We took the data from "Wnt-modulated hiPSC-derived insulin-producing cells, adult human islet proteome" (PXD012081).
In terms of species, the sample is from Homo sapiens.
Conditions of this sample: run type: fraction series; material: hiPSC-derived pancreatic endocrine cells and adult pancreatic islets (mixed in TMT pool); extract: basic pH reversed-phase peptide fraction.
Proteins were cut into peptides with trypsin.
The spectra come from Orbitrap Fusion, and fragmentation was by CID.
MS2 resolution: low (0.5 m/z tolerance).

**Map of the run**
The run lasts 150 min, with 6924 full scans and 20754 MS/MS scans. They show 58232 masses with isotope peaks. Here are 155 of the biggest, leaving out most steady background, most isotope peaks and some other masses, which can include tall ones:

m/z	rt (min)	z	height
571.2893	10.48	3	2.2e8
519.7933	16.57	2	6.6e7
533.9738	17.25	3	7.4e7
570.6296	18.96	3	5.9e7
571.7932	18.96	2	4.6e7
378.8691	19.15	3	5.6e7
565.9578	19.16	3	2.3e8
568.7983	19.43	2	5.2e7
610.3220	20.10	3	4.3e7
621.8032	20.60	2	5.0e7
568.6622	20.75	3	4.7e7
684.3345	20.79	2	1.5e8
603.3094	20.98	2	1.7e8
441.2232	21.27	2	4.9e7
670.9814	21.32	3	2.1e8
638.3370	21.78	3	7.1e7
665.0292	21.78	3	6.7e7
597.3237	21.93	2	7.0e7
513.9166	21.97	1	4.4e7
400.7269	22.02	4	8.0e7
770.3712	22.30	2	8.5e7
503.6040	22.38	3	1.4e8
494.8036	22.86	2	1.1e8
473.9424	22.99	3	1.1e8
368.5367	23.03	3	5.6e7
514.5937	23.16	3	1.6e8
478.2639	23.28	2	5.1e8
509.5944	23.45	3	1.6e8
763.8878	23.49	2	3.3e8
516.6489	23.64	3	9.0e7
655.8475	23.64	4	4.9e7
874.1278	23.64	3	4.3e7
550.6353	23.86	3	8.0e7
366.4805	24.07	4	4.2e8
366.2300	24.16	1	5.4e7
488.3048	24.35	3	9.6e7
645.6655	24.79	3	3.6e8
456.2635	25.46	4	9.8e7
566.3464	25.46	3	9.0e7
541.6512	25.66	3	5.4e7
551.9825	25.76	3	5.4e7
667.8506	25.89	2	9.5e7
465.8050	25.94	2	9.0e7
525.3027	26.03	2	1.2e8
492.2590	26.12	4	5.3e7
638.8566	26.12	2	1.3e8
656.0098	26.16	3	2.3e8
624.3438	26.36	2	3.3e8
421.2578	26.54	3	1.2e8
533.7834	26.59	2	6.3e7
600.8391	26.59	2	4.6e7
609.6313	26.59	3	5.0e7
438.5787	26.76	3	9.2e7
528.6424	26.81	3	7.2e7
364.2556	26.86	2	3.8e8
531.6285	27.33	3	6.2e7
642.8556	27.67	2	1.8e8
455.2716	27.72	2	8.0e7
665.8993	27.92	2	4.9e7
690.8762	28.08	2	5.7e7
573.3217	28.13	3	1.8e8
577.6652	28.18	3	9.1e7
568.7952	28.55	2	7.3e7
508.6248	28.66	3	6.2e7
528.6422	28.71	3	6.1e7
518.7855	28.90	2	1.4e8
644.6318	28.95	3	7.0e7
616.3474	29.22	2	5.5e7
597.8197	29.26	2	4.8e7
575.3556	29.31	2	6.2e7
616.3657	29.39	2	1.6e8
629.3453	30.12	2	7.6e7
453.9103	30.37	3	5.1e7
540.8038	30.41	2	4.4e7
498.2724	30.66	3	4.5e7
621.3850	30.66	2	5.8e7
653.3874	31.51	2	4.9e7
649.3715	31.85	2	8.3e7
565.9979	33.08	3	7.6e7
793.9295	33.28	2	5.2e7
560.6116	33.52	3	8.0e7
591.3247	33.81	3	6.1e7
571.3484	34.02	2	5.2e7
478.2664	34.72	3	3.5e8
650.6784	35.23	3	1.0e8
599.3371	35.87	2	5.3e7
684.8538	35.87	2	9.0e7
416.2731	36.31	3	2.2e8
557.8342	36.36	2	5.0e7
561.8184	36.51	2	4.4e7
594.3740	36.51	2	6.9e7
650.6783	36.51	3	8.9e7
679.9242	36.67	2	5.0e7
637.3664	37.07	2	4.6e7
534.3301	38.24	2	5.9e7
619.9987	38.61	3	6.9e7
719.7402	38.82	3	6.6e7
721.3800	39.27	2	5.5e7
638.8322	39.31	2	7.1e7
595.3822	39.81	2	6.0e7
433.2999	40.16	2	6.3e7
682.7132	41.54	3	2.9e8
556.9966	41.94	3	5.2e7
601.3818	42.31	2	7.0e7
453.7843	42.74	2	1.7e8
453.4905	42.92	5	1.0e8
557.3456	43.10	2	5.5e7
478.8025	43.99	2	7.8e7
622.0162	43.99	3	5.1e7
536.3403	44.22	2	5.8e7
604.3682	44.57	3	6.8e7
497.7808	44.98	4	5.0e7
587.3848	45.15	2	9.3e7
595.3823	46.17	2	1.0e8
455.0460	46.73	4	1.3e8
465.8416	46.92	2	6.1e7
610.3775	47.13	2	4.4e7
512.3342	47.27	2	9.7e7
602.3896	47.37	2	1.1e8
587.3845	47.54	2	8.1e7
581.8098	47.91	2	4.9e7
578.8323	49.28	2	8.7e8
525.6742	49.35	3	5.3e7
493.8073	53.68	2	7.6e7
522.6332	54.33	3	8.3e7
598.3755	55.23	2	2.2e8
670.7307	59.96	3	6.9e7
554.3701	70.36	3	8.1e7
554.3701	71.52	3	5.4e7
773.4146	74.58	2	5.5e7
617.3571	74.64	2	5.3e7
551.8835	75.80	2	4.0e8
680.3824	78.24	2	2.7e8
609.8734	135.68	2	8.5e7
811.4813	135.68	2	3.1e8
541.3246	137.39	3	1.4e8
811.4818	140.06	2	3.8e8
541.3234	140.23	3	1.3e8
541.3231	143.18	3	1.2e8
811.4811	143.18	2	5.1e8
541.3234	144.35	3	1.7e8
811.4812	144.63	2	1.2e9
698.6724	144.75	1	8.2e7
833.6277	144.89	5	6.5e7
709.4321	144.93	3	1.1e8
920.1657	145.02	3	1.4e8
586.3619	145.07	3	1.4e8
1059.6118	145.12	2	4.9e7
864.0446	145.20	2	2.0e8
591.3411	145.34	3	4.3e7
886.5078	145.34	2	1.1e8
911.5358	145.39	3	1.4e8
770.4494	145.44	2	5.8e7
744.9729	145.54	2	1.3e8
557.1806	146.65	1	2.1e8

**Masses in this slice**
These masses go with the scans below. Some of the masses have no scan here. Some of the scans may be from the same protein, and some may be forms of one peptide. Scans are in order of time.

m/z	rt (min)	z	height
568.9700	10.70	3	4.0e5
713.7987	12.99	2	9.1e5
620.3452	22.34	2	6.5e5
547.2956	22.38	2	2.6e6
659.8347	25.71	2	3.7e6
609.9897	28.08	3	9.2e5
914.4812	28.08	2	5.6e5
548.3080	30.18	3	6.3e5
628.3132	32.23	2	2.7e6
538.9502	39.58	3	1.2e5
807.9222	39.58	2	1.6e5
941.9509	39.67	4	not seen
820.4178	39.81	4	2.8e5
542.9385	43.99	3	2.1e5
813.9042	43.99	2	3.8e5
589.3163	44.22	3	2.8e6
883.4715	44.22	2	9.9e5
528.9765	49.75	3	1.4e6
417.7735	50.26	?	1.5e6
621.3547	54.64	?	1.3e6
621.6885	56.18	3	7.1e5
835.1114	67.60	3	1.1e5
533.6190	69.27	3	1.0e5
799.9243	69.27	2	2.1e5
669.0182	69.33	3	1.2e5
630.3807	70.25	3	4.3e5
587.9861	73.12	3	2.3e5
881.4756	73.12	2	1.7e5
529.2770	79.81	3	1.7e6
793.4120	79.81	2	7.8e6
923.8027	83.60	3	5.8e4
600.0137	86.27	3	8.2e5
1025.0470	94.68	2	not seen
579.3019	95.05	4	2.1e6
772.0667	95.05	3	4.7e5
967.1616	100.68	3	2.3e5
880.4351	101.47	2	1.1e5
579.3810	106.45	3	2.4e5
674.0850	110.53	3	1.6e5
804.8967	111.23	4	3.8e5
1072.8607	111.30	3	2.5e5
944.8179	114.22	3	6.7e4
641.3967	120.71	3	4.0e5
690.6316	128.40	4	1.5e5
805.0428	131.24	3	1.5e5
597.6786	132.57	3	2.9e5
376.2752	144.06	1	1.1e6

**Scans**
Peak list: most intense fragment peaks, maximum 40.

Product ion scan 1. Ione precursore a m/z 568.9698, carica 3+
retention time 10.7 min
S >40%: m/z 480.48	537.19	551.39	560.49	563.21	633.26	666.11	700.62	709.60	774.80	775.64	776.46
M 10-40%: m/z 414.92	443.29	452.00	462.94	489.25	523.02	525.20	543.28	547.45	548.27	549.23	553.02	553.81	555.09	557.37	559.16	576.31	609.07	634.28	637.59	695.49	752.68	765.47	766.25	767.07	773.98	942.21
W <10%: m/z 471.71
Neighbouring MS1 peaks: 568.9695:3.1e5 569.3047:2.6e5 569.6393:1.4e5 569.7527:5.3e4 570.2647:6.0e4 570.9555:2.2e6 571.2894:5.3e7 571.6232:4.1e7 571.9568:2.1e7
Match: (+229.16)-C(+57.02)VASNAAGADSLAIR
Assignment confidence: about even
Identified fragments:
y5+: 559.16
y13++: 609.07
b2+: 489.25
b3+: 560.49
b13++: 709.60
b14++: 766.25
b7-H2O++: 443.29
b8-H2O++: 471.71
b13-H2O++: 700.62
p-H2O+++: 563.21

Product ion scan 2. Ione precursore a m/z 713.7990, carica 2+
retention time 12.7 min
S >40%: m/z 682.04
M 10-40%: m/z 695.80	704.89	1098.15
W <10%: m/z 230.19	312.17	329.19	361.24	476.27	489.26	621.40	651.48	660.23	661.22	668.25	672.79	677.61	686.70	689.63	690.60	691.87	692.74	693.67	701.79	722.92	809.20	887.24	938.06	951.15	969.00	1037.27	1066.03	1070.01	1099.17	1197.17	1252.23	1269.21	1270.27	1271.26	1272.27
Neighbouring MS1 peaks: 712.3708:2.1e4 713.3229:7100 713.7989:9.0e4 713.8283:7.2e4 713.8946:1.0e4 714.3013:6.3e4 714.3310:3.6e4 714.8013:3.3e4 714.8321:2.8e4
Match: (+229.16)-MQC(+57.02)C(+57.02)C(+57.02)EPGR
Assignment confidence: almost certain
Identified fragments:
y3+: 329.19
y7+: 938.06
y8+: 1066.03
b4+: 809.20
b6+: 1098.15
b8+: 1252.23
b5-H2O+: 951.15
p-H2O++: 704.89
b6+ isotope: 1099.17

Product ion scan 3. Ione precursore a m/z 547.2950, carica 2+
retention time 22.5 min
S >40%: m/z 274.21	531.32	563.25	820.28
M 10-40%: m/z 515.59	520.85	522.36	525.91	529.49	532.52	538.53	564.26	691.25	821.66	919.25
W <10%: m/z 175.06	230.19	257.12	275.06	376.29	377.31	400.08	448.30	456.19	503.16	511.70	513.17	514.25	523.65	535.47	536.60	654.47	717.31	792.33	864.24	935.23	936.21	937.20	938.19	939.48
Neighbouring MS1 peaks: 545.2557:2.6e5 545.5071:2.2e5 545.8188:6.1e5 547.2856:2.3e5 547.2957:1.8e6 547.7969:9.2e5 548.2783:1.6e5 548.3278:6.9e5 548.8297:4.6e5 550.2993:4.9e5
Match: (+229.16)-FADQEVR
Assignment confidence: almost certain
Identified fragments:
y1+: 175.06
y2+: 274.21
y4+: 531.32
y6+: 717.31
b1+: 377.31
b2+: 448.30
b3+: 563.25
b4+: 691.25
b5+: 820.28
b6+: 919.25
y4-H2O+: 513.17
a5+: 792.33
p-H2O++: 538.53
y4+ isotope: 532.52
b3+ isotope: 564.26

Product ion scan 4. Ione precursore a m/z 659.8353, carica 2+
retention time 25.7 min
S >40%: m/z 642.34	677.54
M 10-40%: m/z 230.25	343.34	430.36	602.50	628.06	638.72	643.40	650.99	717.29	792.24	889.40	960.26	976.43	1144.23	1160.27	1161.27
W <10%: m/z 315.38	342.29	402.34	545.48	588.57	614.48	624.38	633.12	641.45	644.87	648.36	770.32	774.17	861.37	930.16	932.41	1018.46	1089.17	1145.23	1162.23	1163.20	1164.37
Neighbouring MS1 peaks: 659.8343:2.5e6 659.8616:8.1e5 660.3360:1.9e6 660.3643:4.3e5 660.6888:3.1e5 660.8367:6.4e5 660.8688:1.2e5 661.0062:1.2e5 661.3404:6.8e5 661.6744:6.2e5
Match: (+229.16)-LSPN(+0.98)GAC(+57.02)VDR
Assignment confidence: almost certain
Identified fragments:
y6+: 677.54
y7+: 792.24
y8+: 889.40
y9+: 976.43
b1+: 343.34
b2+: 430.36
b4+: 642.34
b6+: 770.32
y7-H2O+: 774.17
b4-H2O+: 624.38
a1+: 315.38
a2+: 402.34
a4+: 614.48
p-H2O++: 650.99
b4+ isotope: 643.40

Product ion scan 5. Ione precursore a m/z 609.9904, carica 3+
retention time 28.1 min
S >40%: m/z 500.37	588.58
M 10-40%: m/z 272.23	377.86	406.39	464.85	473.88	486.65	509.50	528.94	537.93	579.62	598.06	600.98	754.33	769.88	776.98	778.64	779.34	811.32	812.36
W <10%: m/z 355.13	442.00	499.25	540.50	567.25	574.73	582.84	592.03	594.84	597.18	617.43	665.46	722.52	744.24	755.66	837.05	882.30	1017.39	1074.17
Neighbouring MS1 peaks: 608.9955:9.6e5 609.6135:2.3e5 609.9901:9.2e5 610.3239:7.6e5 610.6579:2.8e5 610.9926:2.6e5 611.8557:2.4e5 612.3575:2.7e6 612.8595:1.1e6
Match: (+229.16)-SGSGVGGGGTAGPGTGGLPR
Assignment confidence: highly likely
Identified fragments:
y2+: 272.23
y5+: 499.25
y8+: 754.33
y8++: 377.86
y9+: 811.32
y9++: 406.39
y10+: 882.30
b5+: 617.43
b10++: 473.88
b11+: 1017.39
b11++: 509.50
b12++: 537.93
b15++: 665.46
b17++: 722.52
b18++: 778.64
y15-H2O++: 597.18
b10-H2O++: 464.85
b11-H2O++: 500.37
b12-H2O++: 528.94
b18-H2O++: 769.88
y10++ or y4+: 442.00
y9+ isotope: 812.36

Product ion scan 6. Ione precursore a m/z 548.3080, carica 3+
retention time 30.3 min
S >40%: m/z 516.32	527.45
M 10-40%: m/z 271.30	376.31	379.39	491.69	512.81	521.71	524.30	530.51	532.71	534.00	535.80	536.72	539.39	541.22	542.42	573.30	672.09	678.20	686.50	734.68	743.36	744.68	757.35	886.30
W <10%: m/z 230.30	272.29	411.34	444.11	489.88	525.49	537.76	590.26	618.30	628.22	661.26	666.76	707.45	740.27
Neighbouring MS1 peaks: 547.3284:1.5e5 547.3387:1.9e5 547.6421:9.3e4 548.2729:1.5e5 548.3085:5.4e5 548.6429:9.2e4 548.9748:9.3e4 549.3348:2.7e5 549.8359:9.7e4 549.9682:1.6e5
Match: (+229.16)-ATGGGLAESELRPR
Assignment confidence: almost certain
Identified fragments:
y4+: 541.22
y4++: 271.30
y9++: 535.80
y13++: 672.09
b3++: 230.30
b4+: 516.32
b5+: 573.30
b13++: 734.68
y3-NH3+: 411.34
y4-NH3+: 524.30
y6-NH3+: 740.27
b7++ or y6++: 379.39
b12++ or b6+: 686.50
y6+ or b7+: 757.35
y7+ or b8+: 886.30
p-H2O+++: 542.42

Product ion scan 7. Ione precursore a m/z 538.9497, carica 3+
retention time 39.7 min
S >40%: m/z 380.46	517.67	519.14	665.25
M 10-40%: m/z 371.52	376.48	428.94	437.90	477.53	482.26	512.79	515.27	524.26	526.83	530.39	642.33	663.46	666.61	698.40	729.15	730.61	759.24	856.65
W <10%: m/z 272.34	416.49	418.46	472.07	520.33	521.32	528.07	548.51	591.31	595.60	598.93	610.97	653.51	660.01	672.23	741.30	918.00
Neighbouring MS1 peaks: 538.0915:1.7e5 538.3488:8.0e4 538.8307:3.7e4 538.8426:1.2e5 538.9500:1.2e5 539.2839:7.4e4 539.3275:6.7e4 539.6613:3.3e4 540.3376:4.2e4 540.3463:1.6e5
Match: (+229.16)-SVPEVDPAATM(+15.99)PR
Assignment confidence: almost certain
Identified fragments:
y2+: 272.34
y5+: 591.31
y7+: 759.24
y7++: 380.46
y8++: 437.90
b4+: 642.33
b6+: 856.65
b7++: 477.53
b8++: 512.79
b9++: 548.51
b10++: 598.93
b11++: 672.23
b11-H2O++: 663.46
b6++ or y8-H2O++: 428.94
b5+ or y7-H2O+: 741.30

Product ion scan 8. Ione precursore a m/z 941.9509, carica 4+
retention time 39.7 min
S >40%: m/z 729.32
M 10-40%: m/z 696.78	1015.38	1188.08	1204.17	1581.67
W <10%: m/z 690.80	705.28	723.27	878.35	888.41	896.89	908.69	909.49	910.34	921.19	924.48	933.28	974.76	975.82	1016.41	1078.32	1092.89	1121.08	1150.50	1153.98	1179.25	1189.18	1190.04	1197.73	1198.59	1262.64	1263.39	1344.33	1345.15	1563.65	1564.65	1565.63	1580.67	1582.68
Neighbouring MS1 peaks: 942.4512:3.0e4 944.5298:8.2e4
Match: (+229.16)-SSGPYGGGGQYFAK(+229.16)PRN(+0.98)QGGYGGSSSSSSYGSGR as its M+1 isotope
Assignment confidence: less likely
Identified fragments:
y17+: 1580.67
y23++: 1262.64
y24++: 1344.33
y29+++: 1015.38
b14++: 908.69
y17-NH3+: 1563.65
y17-NH3+ isotope: 1564.65

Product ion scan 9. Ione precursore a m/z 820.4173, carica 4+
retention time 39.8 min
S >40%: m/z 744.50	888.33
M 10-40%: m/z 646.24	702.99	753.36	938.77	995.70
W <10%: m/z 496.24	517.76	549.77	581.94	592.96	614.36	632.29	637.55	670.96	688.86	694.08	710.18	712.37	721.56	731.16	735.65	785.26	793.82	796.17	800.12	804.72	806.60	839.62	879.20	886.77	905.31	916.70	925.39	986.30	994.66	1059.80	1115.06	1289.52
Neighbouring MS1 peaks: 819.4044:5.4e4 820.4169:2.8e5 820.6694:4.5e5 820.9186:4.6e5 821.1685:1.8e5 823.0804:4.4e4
Match: (+229.16)-M(+15.99)EFHDQQELTPSTAEPSDQK(+229.16)EK(+229.16)
Assignment confidence: almost certain
Identified fragments:
y10++: 796.17
y11++: 839.62
y12++: 888.33
y13++: 938.77
y15++: 1059.80
b5+: 905.31
b8++: 646.24
b15++: 995.70

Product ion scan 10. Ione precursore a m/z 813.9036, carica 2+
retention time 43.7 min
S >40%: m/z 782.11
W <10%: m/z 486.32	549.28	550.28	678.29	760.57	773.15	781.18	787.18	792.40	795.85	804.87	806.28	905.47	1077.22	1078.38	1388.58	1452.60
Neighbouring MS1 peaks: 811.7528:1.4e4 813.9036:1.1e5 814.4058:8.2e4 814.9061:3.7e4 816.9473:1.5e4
Match: (+229.16)-YGVEQVGDM(+15.99)IDR
Assignment confidence: highly likely
Identified fragments:
y4+: 550.28
b3+: 549.28
b4+: 678.29
b5+: 806.28
b6+: 905.47
b11+: 1452.60
p-H2O++: 804.87

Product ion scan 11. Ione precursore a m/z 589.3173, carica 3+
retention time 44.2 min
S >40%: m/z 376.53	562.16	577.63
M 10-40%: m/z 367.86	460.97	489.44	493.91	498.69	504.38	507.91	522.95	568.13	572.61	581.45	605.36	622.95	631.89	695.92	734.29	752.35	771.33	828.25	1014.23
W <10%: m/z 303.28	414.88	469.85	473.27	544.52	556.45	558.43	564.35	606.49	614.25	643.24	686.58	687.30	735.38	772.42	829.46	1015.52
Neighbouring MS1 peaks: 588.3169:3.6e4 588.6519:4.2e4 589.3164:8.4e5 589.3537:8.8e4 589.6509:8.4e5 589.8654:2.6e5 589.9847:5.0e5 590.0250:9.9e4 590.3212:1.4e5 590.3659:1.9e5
Match: (+229.16)-ENLGQGWM(+15.99)TQK(+229.16)
Assignment confidence: almost certain
Identified fragments:
y2+: 504.38
y3+: 605.36
y3++: 303.28
y4+: 752.35
y5++: 469.85
y7++: 562.16
b2+: 473.27
b4+: 643.24
b5+: 771.33
b6+: 828.25
b6++: 414.88
b7+: 1014.23
b7++: 507.91
b8++: 581.45
b9++: 631.89
y4-H2O+: 734.29
y6-H2O++: 489.44
b3-H2O+: 568.13
b9-H2O++: 622.95
a3+: 558.43
y1+ or y4++: 376.53
y6++ or b7-H2O++: 498.69
y3+ isotope: 606.49
b5+ isotope: 772.42

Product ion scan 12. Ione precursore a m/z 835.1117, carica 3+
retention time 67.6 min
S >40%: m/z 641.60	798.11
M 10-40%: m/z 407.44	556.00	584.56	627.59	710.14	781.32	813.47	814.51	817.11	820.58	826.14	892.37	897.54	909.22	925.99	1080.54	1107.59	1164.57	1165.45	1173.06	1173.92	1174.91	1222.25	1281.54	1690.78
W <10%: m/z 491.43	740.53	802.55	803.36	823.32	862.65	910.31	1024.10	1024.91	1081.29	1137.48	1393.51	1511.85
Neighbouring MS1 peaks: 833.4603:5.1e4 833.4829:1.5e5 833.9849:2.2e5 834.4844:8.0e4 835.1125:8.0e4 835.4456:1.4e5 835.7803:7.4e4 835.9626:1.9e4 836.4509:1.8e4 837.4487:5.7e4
Match: (+229.16)-ILK(+229.16)PAEGNPTDQAGFSEDR
Assignment confidence: almost certain
Identified fragments:
y6+: 710.14
y7+: 781.32
y8+: 909.22
y11+: 1222.25
y13+: 1393.51
y16+: 1690.78
y17++: 1024.91
y18++: 1081.29
b3+: 813.47
b3++: 407.44
b5++: 491.43
b6++: 556.00
b7++: 584.56
b8+: 1281.54
b8++: 641.60
b10++: 740.53
b11++: 798.11
b13++: 897.54
b14++: 925.99
b17++: 1107.59
b18++: 1165.45
b4-H2O+ or y8-NH3+: 892.37
y8+ isotope: 910.31

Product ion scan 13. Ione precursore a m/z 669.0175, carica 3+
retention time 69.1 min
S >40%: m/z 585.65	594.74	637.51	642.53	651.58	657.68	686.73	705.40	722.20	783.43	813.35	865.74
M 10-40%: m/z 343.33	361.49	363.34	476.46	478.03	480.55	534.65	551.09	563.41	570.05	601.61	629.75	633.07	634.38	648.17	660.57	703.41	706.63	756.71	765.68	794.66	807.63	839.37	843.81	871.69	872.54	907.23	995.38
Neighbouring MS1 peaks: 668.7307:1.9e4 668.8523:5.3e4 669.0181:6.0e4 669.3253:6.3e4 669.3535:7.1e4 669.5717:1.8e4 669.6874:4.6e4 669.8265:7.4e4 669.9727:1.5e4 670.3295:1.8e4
Match: (+229.16)-ETQDPTAQSLAASLSTR
Assignment confidence: highly likely
Identified fragments:
y3+: 363.34
y4+: 476.46
y5+: 563.41
y6+: 634.38
y7+: 705.40
b4+: 703.41
b8++: 551.09
b9++: 594.74
b11++: 686.73
b12++: 722.20
b13++: 765.68
b15++: 865.74
b13-H2O++: 756.71
b16-H2O++: 907.23

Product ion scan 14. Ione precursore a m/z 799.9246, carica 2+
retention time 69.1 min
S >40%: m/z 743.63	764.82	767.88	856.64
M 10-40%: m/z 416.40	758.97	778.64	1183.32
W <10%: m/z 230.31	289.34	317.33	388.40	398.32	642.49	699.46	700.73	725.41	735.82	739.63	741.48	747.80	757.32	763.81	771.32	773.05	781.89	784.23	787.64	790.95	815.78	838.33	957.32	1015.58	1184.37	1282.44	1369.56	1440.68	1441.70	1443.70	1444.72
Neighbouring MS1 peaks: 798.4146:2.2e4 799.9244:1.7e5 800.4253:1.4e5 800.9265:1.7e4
Compared with scan 7, this peptide measures about 15.99 Da lighter. The peaks in common include scan 7's b4+ and b6+. Shifted by that mass: that scan's y7+ to 743.63.
Match: (+229.16)-SVPEVDPAATMPR
Assignment confidence: highly likely
Identified fragments:
y7+: 743.63
y11+: 1183.32
b1+: 317.33
b2+: 416.40
b4+: 642.49
b5+: 741.48
b6+: 856.64
y7-H2O+: 725.41
b2-H2O+: 398.32
a1+: 289.34
a2+: 388.40
p-H2O++: 790.95
y11+ isotope: 1184.37

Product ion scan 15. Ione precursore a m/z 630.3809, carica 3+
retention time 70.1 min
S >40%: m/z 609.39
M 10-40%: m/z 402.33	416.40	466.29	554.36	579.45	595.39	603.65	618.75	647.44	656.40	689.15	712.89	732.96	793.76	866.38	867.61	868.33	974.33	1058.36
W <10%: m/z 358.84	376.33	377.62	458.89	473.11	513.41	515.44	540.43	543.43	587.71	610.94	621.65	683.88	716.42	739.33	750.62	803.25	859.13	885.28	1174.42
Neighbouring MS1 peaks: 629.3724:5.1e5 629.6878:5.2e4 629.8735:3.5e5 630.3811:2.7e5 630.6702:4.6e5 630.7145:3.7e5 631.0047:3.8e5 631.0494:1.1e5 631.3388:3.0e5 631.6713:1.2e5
Match: (+229.16)-LAEEMLGLARSLK(+229.16)
Assignment confidence: highly likely
Identified fragments:
y1+: 376.33
y9++: 609.39
b9++: 579.45
y5++ or b5++: 402.33
b5+ or y5+: 803.25

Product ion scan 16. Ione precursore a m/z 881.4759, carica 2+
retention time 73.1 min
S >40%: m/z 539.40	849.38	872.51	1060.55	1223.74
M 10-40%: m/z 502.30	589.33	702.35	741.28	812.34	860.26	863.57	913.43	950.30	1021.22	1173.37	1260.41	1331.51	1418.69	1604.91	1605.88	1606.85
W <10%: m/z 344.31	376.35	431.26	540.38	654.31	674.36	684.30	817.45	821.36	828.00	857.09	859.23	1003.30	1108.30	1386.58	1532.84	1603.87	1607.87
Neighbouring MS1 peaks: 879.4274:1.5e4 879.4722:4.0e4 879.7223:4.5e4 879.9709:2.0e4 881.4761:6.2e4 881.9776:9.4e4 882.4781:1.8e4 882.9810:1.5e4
Match: (+229.16)-NSASLFTASDYK(+229.16)
Assignment confidence: almost certain
Identified fragments:
y1+: 376.35
y2+: 539.40
y3+: 654.31
y4+: 741.28
y5+: 812.34
y6+: 913.43
y7+: 1060.55
y8+: 1173.37
y9+: 1260.41
y10+: 1331.51
y11+: 1418.69
b1+: 344.31
b2+: 431.26
b3+: 502.30
b4+: 589.33
b5+: 702.35
b6+: 849.38
b7+: 950.30
b9+: 1108.30
b10+: 1223.74
b11+: 1386.58
b5-H2O+: 684.30
b8-H2O+: 1003.30
a5+: 674.36
a6+: 821.36
p-H2O++: 872.51
y2+ isotope: 540.38

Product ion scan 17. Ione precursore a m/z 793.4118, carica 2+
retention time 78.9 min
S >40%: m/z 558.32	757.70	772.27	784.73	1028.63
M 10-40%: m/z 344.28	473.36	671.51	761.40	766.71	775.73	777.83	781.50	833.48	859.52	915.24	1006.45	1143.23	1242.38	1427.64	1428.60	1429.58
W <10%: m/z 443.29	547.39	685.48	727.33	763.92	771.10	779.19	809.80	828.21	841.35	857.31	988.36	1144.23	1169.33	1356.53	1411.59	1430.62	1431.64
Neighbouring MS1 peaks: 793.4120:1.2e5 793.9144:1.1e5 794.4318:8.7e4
Match: (+229.16)-NVDLSTFYQNR
Assignment confidence: almost certain
Identified fragments:
y5+: 727.33
y6+: 828.21
y7+: 915.24
y8+: 1028.63
y10+: 1242.38
b1+: 344.28
b2+: 443.29
b3+: 558.32
b4+: 671.51
b6+: 859.52
b7+: 1006.45
b10+: 1411.59
b6-H2O+: 841.35
b7-H2O+: 988.36
p-H2O++: 784.73

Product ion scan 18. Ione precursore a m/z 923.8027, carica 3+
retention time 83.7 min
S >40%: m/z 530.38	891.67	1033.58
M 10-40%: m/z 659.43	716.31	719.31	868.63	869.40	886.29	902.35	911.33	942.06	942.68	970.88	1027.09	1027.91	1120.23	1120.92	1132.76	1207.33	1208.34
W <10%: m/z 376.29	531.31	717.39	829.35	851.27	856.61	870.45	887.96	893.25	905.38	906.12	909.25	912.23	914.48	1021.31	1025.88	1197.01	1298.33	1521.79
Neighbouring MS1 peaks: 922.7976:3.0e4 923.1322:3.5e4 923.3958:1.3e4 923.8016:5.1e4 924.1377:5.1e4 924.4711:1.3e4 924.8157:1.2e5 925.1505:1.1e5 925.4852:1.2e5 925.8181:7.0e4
Match: (+229.16)-TVC(+57.02)EPGC(+57.02)PPAEQSQLGLGEPGK(+229.16)
Assignment confidence: highly likely
Identified fragments:
y1+: 376.29
y3+: 530.38
y4+: 659.43
y5+: 716.31
y6+: 829.35
y18++: 1025.88
b4+: 719.31
b7+: 1033.58
b15++: 942.68
b16++: 970.88
b17++: 1027.91
b19++: 1120.92
y7-H2O+ or y15++: 868.63
b14++ or y7+: 886.29
y3+ isotope: 531.31
y5+ isotope: 717.39

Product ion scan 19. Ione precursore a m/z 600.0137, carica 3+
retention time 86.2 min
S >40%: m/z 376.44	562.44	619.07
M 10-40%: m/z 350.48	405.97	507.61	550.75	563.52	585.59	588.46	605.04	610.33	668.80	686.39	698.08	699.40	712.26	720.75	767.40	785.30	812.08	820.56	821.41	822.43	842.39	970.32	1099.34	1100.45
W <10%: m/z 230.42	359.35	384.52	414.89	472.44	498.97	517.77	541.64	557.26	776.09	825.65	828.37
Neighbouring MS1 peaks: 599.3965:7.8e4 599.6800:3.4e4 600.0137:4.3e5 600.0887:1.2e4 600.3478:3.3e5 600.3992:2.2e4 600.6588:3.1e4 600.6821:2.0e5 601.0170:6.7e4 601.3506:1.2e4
Match: (+229.16)-ELLTVGQEHWK(+229.16)
Assignment confidence: almost certain
Identified fragments:
y1+: 376.44
y2+: 562.44
y3+: 699.40
y3++: 350.48
y4+: 828.37
y4++: 414.89
y6++: 507.61
y10++: 720.75
b2+: 472.44
b3+: 585.59
b4+: 686.39
b5+: 785.30
b6+: 842.39
b8+: 1099.34
b8++: 550.75
b9++: 619.07
b5-H2O+: 767.40
a3+ or y7++: 557.26
b9-NH3++ or b9-H2O++: 610.33
y2+ isotope: 563.52
b8+ isotope: 1100.45

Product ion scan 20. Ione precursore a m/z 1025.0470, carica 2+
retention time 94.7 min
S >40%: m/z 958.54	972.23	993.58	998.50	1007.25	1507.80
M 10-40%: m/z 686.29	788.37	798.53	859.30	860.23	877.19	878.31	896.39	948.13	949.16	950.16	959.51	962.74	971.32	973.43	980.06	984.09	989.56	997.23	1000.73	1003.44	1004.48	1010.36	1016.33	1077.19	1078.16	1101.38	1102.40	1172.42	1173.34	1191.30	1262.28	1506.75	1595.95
Match: (+229.16)-SLLGSTAIEAPSSTC(+57.02)VAR
Assignment confidence: highly likely
Identified fragments:
y8+: 877.19
y9+: 948.13
y10+: 1077.19
b6+: 788.37
b7+: 859.30
b8+: 972.23
b9+: 1101.38
b10+: 1172.42
y11-NH3+: 1173.34
y8+ isotope: 878.31
b8+ isotope: 973.43

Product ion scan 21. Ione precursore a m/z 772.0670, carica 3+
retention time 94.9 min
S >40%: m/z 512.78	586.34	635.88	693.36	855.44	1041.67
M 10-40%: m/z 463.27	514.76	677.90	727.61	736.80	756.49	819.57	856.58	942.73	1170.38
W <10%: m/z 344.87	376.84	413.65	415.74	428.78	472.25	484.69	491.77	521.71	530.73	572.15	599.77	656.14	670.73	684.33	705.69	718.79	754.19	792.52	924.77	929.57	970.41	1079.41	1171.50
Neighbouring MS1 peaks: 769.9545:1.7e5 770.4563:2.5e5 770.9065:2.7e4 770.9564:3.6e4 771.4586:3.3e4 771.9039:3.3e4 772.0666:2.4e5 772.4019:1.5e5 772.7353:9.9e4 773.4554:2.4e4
Match: (+229.16)-RGFAFVTFDDHDSVDK(+229.16)
Assignment confidence: highly likely
Identified fragments:
y5+: 792.52
y6+: 929.57
y11++: 754.19
b9++: 635.88
b10++: 693.36
b12++: 819.57
b15++: 970.41
b10-H2O++: 684.33

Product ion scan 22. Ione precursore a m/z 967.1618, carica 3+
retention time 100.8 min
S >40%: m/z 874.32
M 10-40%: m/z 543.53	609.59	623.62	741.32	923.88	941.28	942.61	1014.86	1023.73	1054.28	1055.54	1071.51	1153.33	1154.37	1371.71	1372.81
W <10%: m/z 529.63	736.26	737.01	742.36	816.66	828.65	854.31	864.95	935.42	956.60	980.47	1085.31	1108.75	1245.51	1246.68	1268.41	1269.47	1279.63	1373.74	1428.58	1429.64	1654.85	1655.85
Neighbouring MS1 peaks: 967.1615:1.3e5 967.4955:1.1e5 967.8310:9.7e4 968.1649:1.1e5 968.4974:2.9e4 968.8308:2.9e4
Match: (+229.16)-LK(+229.16)QQEC(+57.02)PEC(+57.02)DVLSLGTYSASR
Assignment confidence: almost certain
Identified fragments:
y7+: 741.32
y8+: 854.31
y9+: 941.28
y10+: 1054.28
y11+: 1153.33
y12+: 1268.41
y13+: 1428.58
y15+: 1654.85
b3+: 828.65
b4+: 956.60
b5+: 1085.31
b5++: 543.53
b6+: 1245.51
b6++: 623.62
b8++: 736.26
b10++: 874.32
b11++: 923.88
b13++: 1023.73
b15++: 1108.75
b10-H2O++: 864.95
b13-NH3++ or b13-H2O++: 1014.86
b14-NH3++ or b14-H2O++: 1071.51
y7+ isotope: 742.36
b6+ isotope: 1246.68
y12+ isotope: 1269.47
y13+ isotope: 1429.64
y15+ isotope: 1655.85

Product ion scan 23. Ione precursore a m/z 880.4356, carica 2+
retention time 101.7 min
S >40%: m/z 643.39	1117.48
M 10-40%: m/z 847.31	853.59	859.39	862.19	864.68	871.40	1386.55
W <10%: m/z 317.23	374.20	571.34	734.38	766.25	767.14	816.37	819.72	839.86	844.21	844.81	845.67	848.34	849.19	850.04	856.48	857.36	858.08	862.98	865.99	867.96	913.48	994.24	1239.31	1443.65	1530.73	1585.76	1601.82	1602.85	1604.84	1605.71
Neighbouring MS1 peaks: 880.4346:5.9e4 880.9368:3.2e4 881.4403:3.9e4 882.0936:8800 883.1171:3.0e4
Match: (+229.16)-SGPGDGFFSSAFQAR
Assignment confidence: almost certain
Identified fragments:
y7+: 766.25
y8+: 913.48
y10+: 1117.48
y14+: 1443.65
b1+: 317.23
b5+: 643.39
b7+: 847.31
b8+: 994.24
b11+: 1239.31
b14+: 1585.76
y13+ or b12+: 1386.55
p-H2O++: 871.40
b7+ isotope: 848.34

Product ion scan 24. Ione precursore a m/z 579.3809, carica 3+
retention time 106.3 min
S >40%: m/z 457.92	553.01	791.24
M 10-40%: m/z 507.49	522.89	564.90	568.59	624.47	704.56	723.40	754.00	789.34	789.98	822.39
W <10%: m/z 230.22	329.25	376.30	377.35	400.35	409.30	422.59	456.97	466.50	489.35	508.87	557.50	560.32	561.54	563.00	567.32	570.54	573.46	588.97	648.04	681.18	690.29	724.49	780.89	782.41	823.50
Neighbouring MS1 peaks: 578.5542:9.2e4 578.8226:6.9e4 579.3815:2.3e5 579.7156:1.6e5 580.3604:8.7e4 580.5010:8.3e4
Match: (+229.16)-VLK(+229.16)DVYALK(+229.16)
Assignment confidence: almost certain
Identified fragments:
y1+: 376.30
y2+: 489.35
y3+: 560.32
y4+: 723.40
y5+: 822.39
y7++: 648.04
y8++: 704.56
b1+: 329.25
b3++: 400.35
b4++: 457.92
b5++: 507.49
b6++: 588.97
b7++: 624.47
b8++: 681.18
b3-NH3+: 782.41
y1+ isotope: 377.35
y4+ isotope: 724.49
y5+ isotope: 823.50

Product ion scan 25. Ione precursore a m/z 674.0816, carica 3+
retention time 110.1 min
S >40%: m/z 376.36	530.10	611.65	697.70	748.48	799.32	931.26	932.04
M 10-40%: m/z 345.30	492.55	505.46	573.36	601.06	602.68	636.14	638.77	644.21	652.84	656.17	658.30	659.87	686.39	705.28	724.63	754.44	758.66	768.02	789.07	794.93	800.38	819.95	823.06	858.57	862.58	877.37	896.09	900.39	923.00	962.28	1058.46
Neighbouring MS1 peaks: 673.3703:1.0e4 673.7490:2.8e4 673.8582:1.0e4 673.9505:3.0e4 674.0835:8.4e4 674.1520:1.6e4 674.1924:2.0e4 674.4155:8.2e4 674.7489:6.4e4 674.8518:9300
Match: (+229.16)-DVELLYPVK(+229.16)EK(+229.16)
Assignment confidence: almost certain
Identified fragments:
y1+: 376.36
y2+: 505.46
y3+: 862.58
y5+: 1058.46
y6++: 611.65
y8++: 724.63
y9++: 789.07
b1+: 345.30
b3+: 573.36
b4+: 686.39
b5+: 799.32
b6+: 962.28
b9++: 758.66
b10++: 823.06
a4+: 658.30
y5++ or b7++: 530.10
b5+ isotope: 800.38

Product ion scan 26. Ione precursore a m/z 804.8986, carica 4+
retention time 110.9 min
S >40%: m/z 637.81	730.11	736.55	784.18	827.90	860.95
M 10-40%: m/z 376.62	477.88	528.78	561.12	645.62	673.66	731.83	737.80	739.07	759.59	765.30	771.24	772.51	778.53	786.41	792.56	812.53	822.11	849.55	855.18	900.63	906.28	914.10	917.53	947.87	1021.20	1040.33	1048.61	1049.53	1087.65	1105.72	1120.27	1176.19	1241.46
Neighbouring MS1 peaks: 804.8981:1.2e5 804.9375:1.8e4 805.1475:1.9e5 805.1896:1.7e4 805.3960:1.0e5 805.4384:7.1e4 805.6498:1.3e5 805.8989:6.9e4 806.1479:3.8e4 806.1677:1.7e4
Match: (+229.16)-TGPC(+57.02)FTQVNNQM(+15.99)C(+57.02)QGQLTGIVC(+57.02)TK(+229.16)
Assignment confidence: highly likely
Identified fragments:
y4+: 736.55
y5+: 849.55
y6+: 906.28
b12++: 812.53
b17++: 1105.72
b20++: 1241.46

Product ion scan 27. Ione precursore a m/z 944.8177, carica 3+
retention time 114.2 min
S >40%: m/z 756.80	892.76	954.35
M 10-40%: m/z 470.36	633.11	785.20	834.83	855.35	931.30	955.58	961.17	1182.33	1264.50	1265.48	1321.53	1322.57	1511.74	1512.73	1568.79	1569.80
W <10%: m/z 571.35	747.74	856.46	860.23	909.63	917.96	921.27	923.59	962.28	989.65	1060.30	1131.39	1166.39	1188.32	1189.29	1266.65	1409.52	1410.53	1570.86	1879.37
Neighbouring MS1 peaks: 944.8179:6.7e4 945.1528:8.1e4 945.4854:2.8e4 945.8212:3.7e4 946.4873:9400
Match: (+229.16)-GPSVGEVVPNVGPPEGAVTC(+57.02)ETPTPR
Assignment confidence: almost certain
Identified fragments:
y4+: 470.36
y5+: 571.35
y7+: 860.23
y8+: 961.17
y9+: 1060.30
y11+: 1188.32
y14+: 1511.74
y14++: 756.80
y15+: 1568.79
y15++: 785.20
y16++: 834.83
y19++: 989.65
b7+: 855.35
b8+: 954.35
b11++: 633.11
b12+: 1321.53
b22++: 1182.33
y18-H2O++ or y18-NH3++: 931.30
b11+ or y25-H2O++: 1264.50
b7+ isotope: 856.46
y8+ isotope: 962.28
y11+ isotope: 1189.29
b12+ isotope: 1322.57
y14+ isotope: 1512.73
y15+ isotope: 1569.80

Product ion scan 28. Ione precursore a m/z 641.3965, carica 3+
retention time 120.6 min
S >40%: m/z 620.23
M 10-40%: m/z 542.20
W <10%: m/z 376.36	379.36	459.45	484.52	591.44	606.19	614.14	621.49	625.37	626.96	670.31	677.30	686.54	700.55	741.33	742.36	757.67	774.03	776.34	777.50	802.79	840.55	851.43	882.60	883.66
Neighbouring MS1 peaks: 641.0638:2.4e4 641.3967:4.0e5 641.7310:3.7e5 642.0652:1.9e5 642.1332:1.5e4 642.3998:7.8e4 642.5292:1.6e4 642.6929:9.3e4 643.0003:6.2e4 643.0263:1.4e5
Match: (+229.16)-GLK(+229.16)PLDVAFM(+15.99)K(+229.16)
Assignment confidence: almost certain
Identified fragments:
y5+: 840.55
b3++: 379.36
b6++: 542.20
b7++: 591.44
b8++: 626.96
b9++: 700.55

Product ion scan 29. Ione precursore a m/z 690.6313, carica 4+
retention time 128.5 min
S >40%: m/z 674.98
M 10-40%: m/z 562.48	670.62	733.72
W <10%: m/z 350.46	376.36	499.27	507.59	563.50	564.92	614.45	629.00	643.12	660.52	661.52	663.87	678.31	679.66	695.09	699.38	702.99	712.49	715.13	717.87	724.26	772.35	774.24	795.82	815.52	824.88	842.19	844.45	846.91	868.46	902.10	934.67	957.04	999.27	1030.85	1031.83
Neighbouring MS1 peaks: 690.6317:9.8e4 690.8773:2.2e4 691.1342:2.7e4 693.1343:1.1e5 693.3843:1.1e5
Relative to scan 19, this peptide measures about 961.48 Da heavier. Shared peaks include scan 19's y1+, y2+ and y3+.
Match: (+229.16)-AM(+15.99)DDGVK(+229.16)ELLTVGQEHWK(+229.16)
Assignment confidence: almost certain
Identified fragments:
y1+: 376.36
y2+: 562.48
y3+: 699.38
b4+: 678.31
b10++: 774.24
b16+++: 733.72

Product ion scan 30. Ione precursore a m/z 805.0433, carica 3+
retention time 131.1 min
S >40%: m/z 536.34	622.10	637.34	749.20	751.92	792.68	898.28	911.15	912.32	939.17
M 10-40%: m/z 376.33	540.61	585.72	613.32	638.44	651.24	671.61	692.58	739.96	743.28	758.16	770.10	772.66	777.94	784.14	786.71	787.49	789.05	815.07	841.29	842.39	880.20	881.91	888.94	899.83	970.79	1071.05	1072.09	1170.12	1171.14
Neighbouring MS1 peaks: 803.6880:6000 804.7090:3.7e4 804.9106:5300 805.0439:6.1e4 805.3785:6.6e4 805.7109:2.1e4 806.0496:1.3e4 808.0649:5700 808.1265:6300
Match: QHNC(+57.02)QFLC(+57.02)VNTLGGFTC(+57.02)K(+229.16)
Assignment confidence: more likely than not
Other possibilities: QHNC(+57.02)QFLC(+57.02)VNTIGGFTC(+57.02)K(+229.16) (less likely)
Leucine and isoleucine cannot be told apart here.
Identified fragments for the first candidate:
y1+: 376.33
y2+: 536.34
y3+: 637.34
y4+: 784.14
y5+: 841.29
y6+: 898.28
y11++: 743.28
b12++: 758.16
b13++: 786.71
b15++: 888.94
b16++: 939.17
b13-H2O++: 777.94
b9-NH3++ or b9-H2O++: 585.72
b10++ or b5-NH3+: 651.24
b6+ or b14++: 815.07
y3+ isotope: 638.44

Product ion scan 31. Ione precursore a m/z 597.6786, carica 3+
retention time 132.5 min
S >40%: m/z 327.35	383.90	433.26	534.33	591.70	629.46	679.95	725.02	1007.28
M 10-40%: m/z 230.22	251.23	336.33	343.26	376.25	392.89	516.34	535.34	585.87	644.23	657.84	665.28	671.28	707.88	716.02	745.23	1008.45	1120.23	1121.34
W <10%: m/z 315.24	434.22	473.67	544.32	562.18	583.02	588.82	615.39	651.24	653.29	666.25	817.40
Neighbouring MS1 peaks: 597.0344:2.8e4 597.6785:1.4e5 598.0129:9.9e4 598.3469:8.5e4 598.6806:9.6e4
Match: (+229.16)-IPGFTFDIHTGK(+229.16)
Assignment confidence: almost certain
Identified fragments:
y1+: 376.25
y2+: 433.26
y3+: 534.33
y4+: 671.28
y4++: 336.33
y5++: 392.89
y11++: 725.02
b1+: 343.26
b4+: 644.23
b9++: 629.46
b10++: 679.95
y3-H2O+: 516.34
y4-H2O+: 653.29
y11-H2O++: 716.02
a1+: 315.24
p-H2O+++: 591.70
y2+ isotope: 434.22
y3+ isotope: 535.34

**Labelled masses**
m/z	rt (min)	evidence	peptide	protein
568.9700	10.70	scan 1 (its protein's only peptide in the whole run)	(+229.16)-C(+57.02)VASNAAGADSLAIR (uncertain)	MXRA5, if the peptide is right (rests on one peptide)
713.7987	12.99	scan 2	(+229.16)-MQC(+57.02)C(+57.02)C(+57.02)EPGR	FBN2
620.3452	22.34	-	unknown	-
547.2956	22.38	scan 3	(+229.16)-FADQEVR	PIK3C2A
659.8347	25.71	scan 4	(+229.16)-LSPN(+0.98)GAC(+57.02)VDR	FBN2
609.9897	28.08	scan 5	(+229.16)-SGSGVGGGGTAGPGTGGLPR	TOMM70
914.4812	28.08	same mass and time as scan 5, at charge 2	(+229.16)-SGSGVGGGGTAGPGTGGLPR	TOMM70
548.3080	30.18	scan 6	(+229.16)-ATGGGLAESELRPR	POMT2
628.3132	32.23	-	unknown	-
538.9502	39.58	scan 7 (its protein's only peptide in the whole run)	(+229.16)-SVPEVDPAATM(+15.99)PR	TOM1L2 (rests on one peptide)
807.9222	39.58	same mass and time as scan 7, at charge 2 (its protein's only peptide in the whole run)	(+229.16)-SVPEVDPAATM(+15.99)PR	TOM1L2 (rests on one peptide)
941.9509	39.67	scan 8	(+229.16)-SSGPYGGGGQYFAK(+229.16)PRN(+0.98)QGGYGGSSSSSSYGSGR as its M+1 isotope (only a guess)	HNRNPA1, if the peptide is right
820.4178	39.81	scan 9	(+229.16)-M(+15.99)EFHDQQELTPSTAEPSDQK(+229.16)EK(+229.16)	MAP2
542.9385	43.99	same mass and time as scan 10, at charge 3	(+229.16)-YGVEQVGDM(+15.99)IDR	EXOC7
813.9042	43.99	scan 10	(+229.16)-YGVEQVGDM(+15.99)IDR	EXOC7
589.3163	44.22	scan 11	(+229.16)-ENLGQGWM(+15.99)TQK(+229.16)	EPHX1
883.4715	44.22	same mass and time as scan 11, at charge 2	(+229.16)-ENLGQGWM(+15.99)TQK(+229.16)	EPHX1
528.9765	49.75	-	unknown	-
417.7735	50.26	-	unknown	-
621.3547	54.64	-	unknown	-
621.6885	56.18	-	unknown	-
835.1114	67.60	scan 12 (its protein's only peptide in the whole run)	(+229.16)-ILK(+229.16)PAEGNPTDQAGFSEDR	ANKLE2 (rests on one peptide)
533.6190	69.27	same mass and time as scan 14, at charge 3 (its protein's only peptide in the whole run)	(+229.16)-SVPEVDPAATMPR	TOM1L2 (rests on one peptide)
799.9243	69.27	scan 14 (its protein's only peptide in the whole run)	(+229.16)-SVPEVDPAATMPR	TOM1L2 (rests on one peptide)
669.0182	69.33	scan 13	(+229.16)-ETQDPTAQSLAASLSTR	VWA8
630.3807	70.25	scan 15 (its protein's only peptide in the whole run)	(+229.16)-LAEEMLGLARSLK(+229.16)	USE1 (rests on one peptide)
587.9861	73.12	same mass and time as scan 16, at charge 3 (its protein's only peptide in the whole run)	(+229.16)-NSASLFTASDYK(+229.16)	MORF4L2 (rests on one peptide)
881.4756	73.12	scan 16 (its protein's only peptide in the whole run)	(+229.16)-NSASLFTASDYK(+229.16)	MORF4L2 (rests on one peptide)
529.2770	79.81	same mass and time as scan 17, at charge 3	(+229.16)-NVDLSTFYQNR	TOMM70
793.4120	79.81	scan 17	(+229.16)-NVDLSTFYQNR	TOMM70
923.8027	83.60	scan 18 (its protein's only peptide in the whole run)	(+229.16)-TVC(+57.02)EPGC(+57.02)PPAEQSQLGLGEPGK(+229.16)	MYT1 (rests on one peptide)
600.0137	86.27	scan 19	(+229.16)-ELLTVGQEHWK(+229.16)	SNX9
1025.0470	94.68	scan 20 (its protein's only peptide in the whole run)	(+229.16)-SLLGSTAIEAPSSTC(+57.02)VAR	HJURP (rests on one peptide)
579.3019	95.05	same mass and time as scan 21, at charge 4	(+229.16)-RGFAFVTFDDHDSVDK(+229.16)	HNRNPA1 (or a close relative)
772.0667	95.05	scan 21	(+229.16)-RGFAFVTFDDHDSVDK(+229.16)	HNRNPA1 (or a close relative)
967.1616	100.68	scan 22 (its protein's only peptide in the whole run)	(+229.16)-LK(+229.16)QQEC(+57.02)PEC(+57.02)DVLSLGTYSASR	MGAT2 (rests on one peptide)
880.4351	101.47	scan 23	(+229.16)-SGPGDGFFSSAFQAR	POMT2
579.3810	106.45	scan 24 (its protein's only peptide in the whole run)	(+229.16)-VLK(+229.16)DVYALK(+229.16)	RPF2 (rests on one peptide)
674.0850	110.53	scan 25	(+229.16)-DVELLYPVK(+229.16)EK(+229.16)	EPHX1
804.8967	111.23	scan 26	(+229.16)-TGPC(+57.02)FTQVNNQM(+15.99)C(+57.02)QGQLTGIVC(+57.02)TK(+229.16)	FBN2
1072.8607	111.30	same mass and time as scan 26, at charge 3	(+229.16)-TGPC(+57.02)FTQVNNQM(+15.99)C(+57.02)QGQLTGIVC(+57.02)TK(+229.16)	FBN2
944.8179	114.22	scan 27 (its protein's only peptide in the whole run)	(+229.16)-GPSVGEVVPNVGPPEGAVTC(+57.02)ETPTPR	RPAP1 (rests on one peptide)
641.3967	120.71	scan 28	(+229.16)-GLK(+229.16)PLDVAFM(+15.99)K(+229.16)	SEPTIN2
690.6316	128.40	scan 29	(+229.16)-AM(+15.99)DDGVK(+229.16)ELLTVGQEHWK(+229.16)	SNX9
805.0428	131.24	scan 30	QHNC(+57.02)QFLC(+57.02)VNTLGGFTC(+57.02)K(+229.16) (I or L uncertain)	FBN2 (or a close relative)
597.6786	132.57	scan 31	(+229.16)-IPGFTFDIHTGK(+229.16)	FBN2
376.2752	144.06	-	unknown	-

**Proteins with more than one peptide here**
- Scans 2, 4, 26, 30 and 31: 5 peptides of Fibrillin-2 (FBN2, P35556). These scans cover residues 213-236, 386-394, 1794-1805, 1884-1893 and 2540-2557 of its 2912 residues. 1 of the peptides could also come from a close relative.
- Scans 5 and 17: 2 peptides of Mitochondrial import receptor subunit TOM70 (TOMM70, O94826). These scans cover residues 19-38 and 149-159 of its 608 residues.
- Scans 6 and 23: 2 peptides of Protein O-mannosyl-transferase 2 (POMT2, Q9UKY4). These scans cover residues 4-17 and 308-322 of its 750 residues.
- Scans 11 and 25: 2 peptides of Epoxide hydrolase 1 (EPHX1, P07099). These scans cover residues 278-288 and 376-386 of its 455 residues.
- Scans 19 and 29: 2 peptides of Sorting nexin-9 (SNX9, Q9Y5X1). These scans cover residues 408-425 of its 595 residues.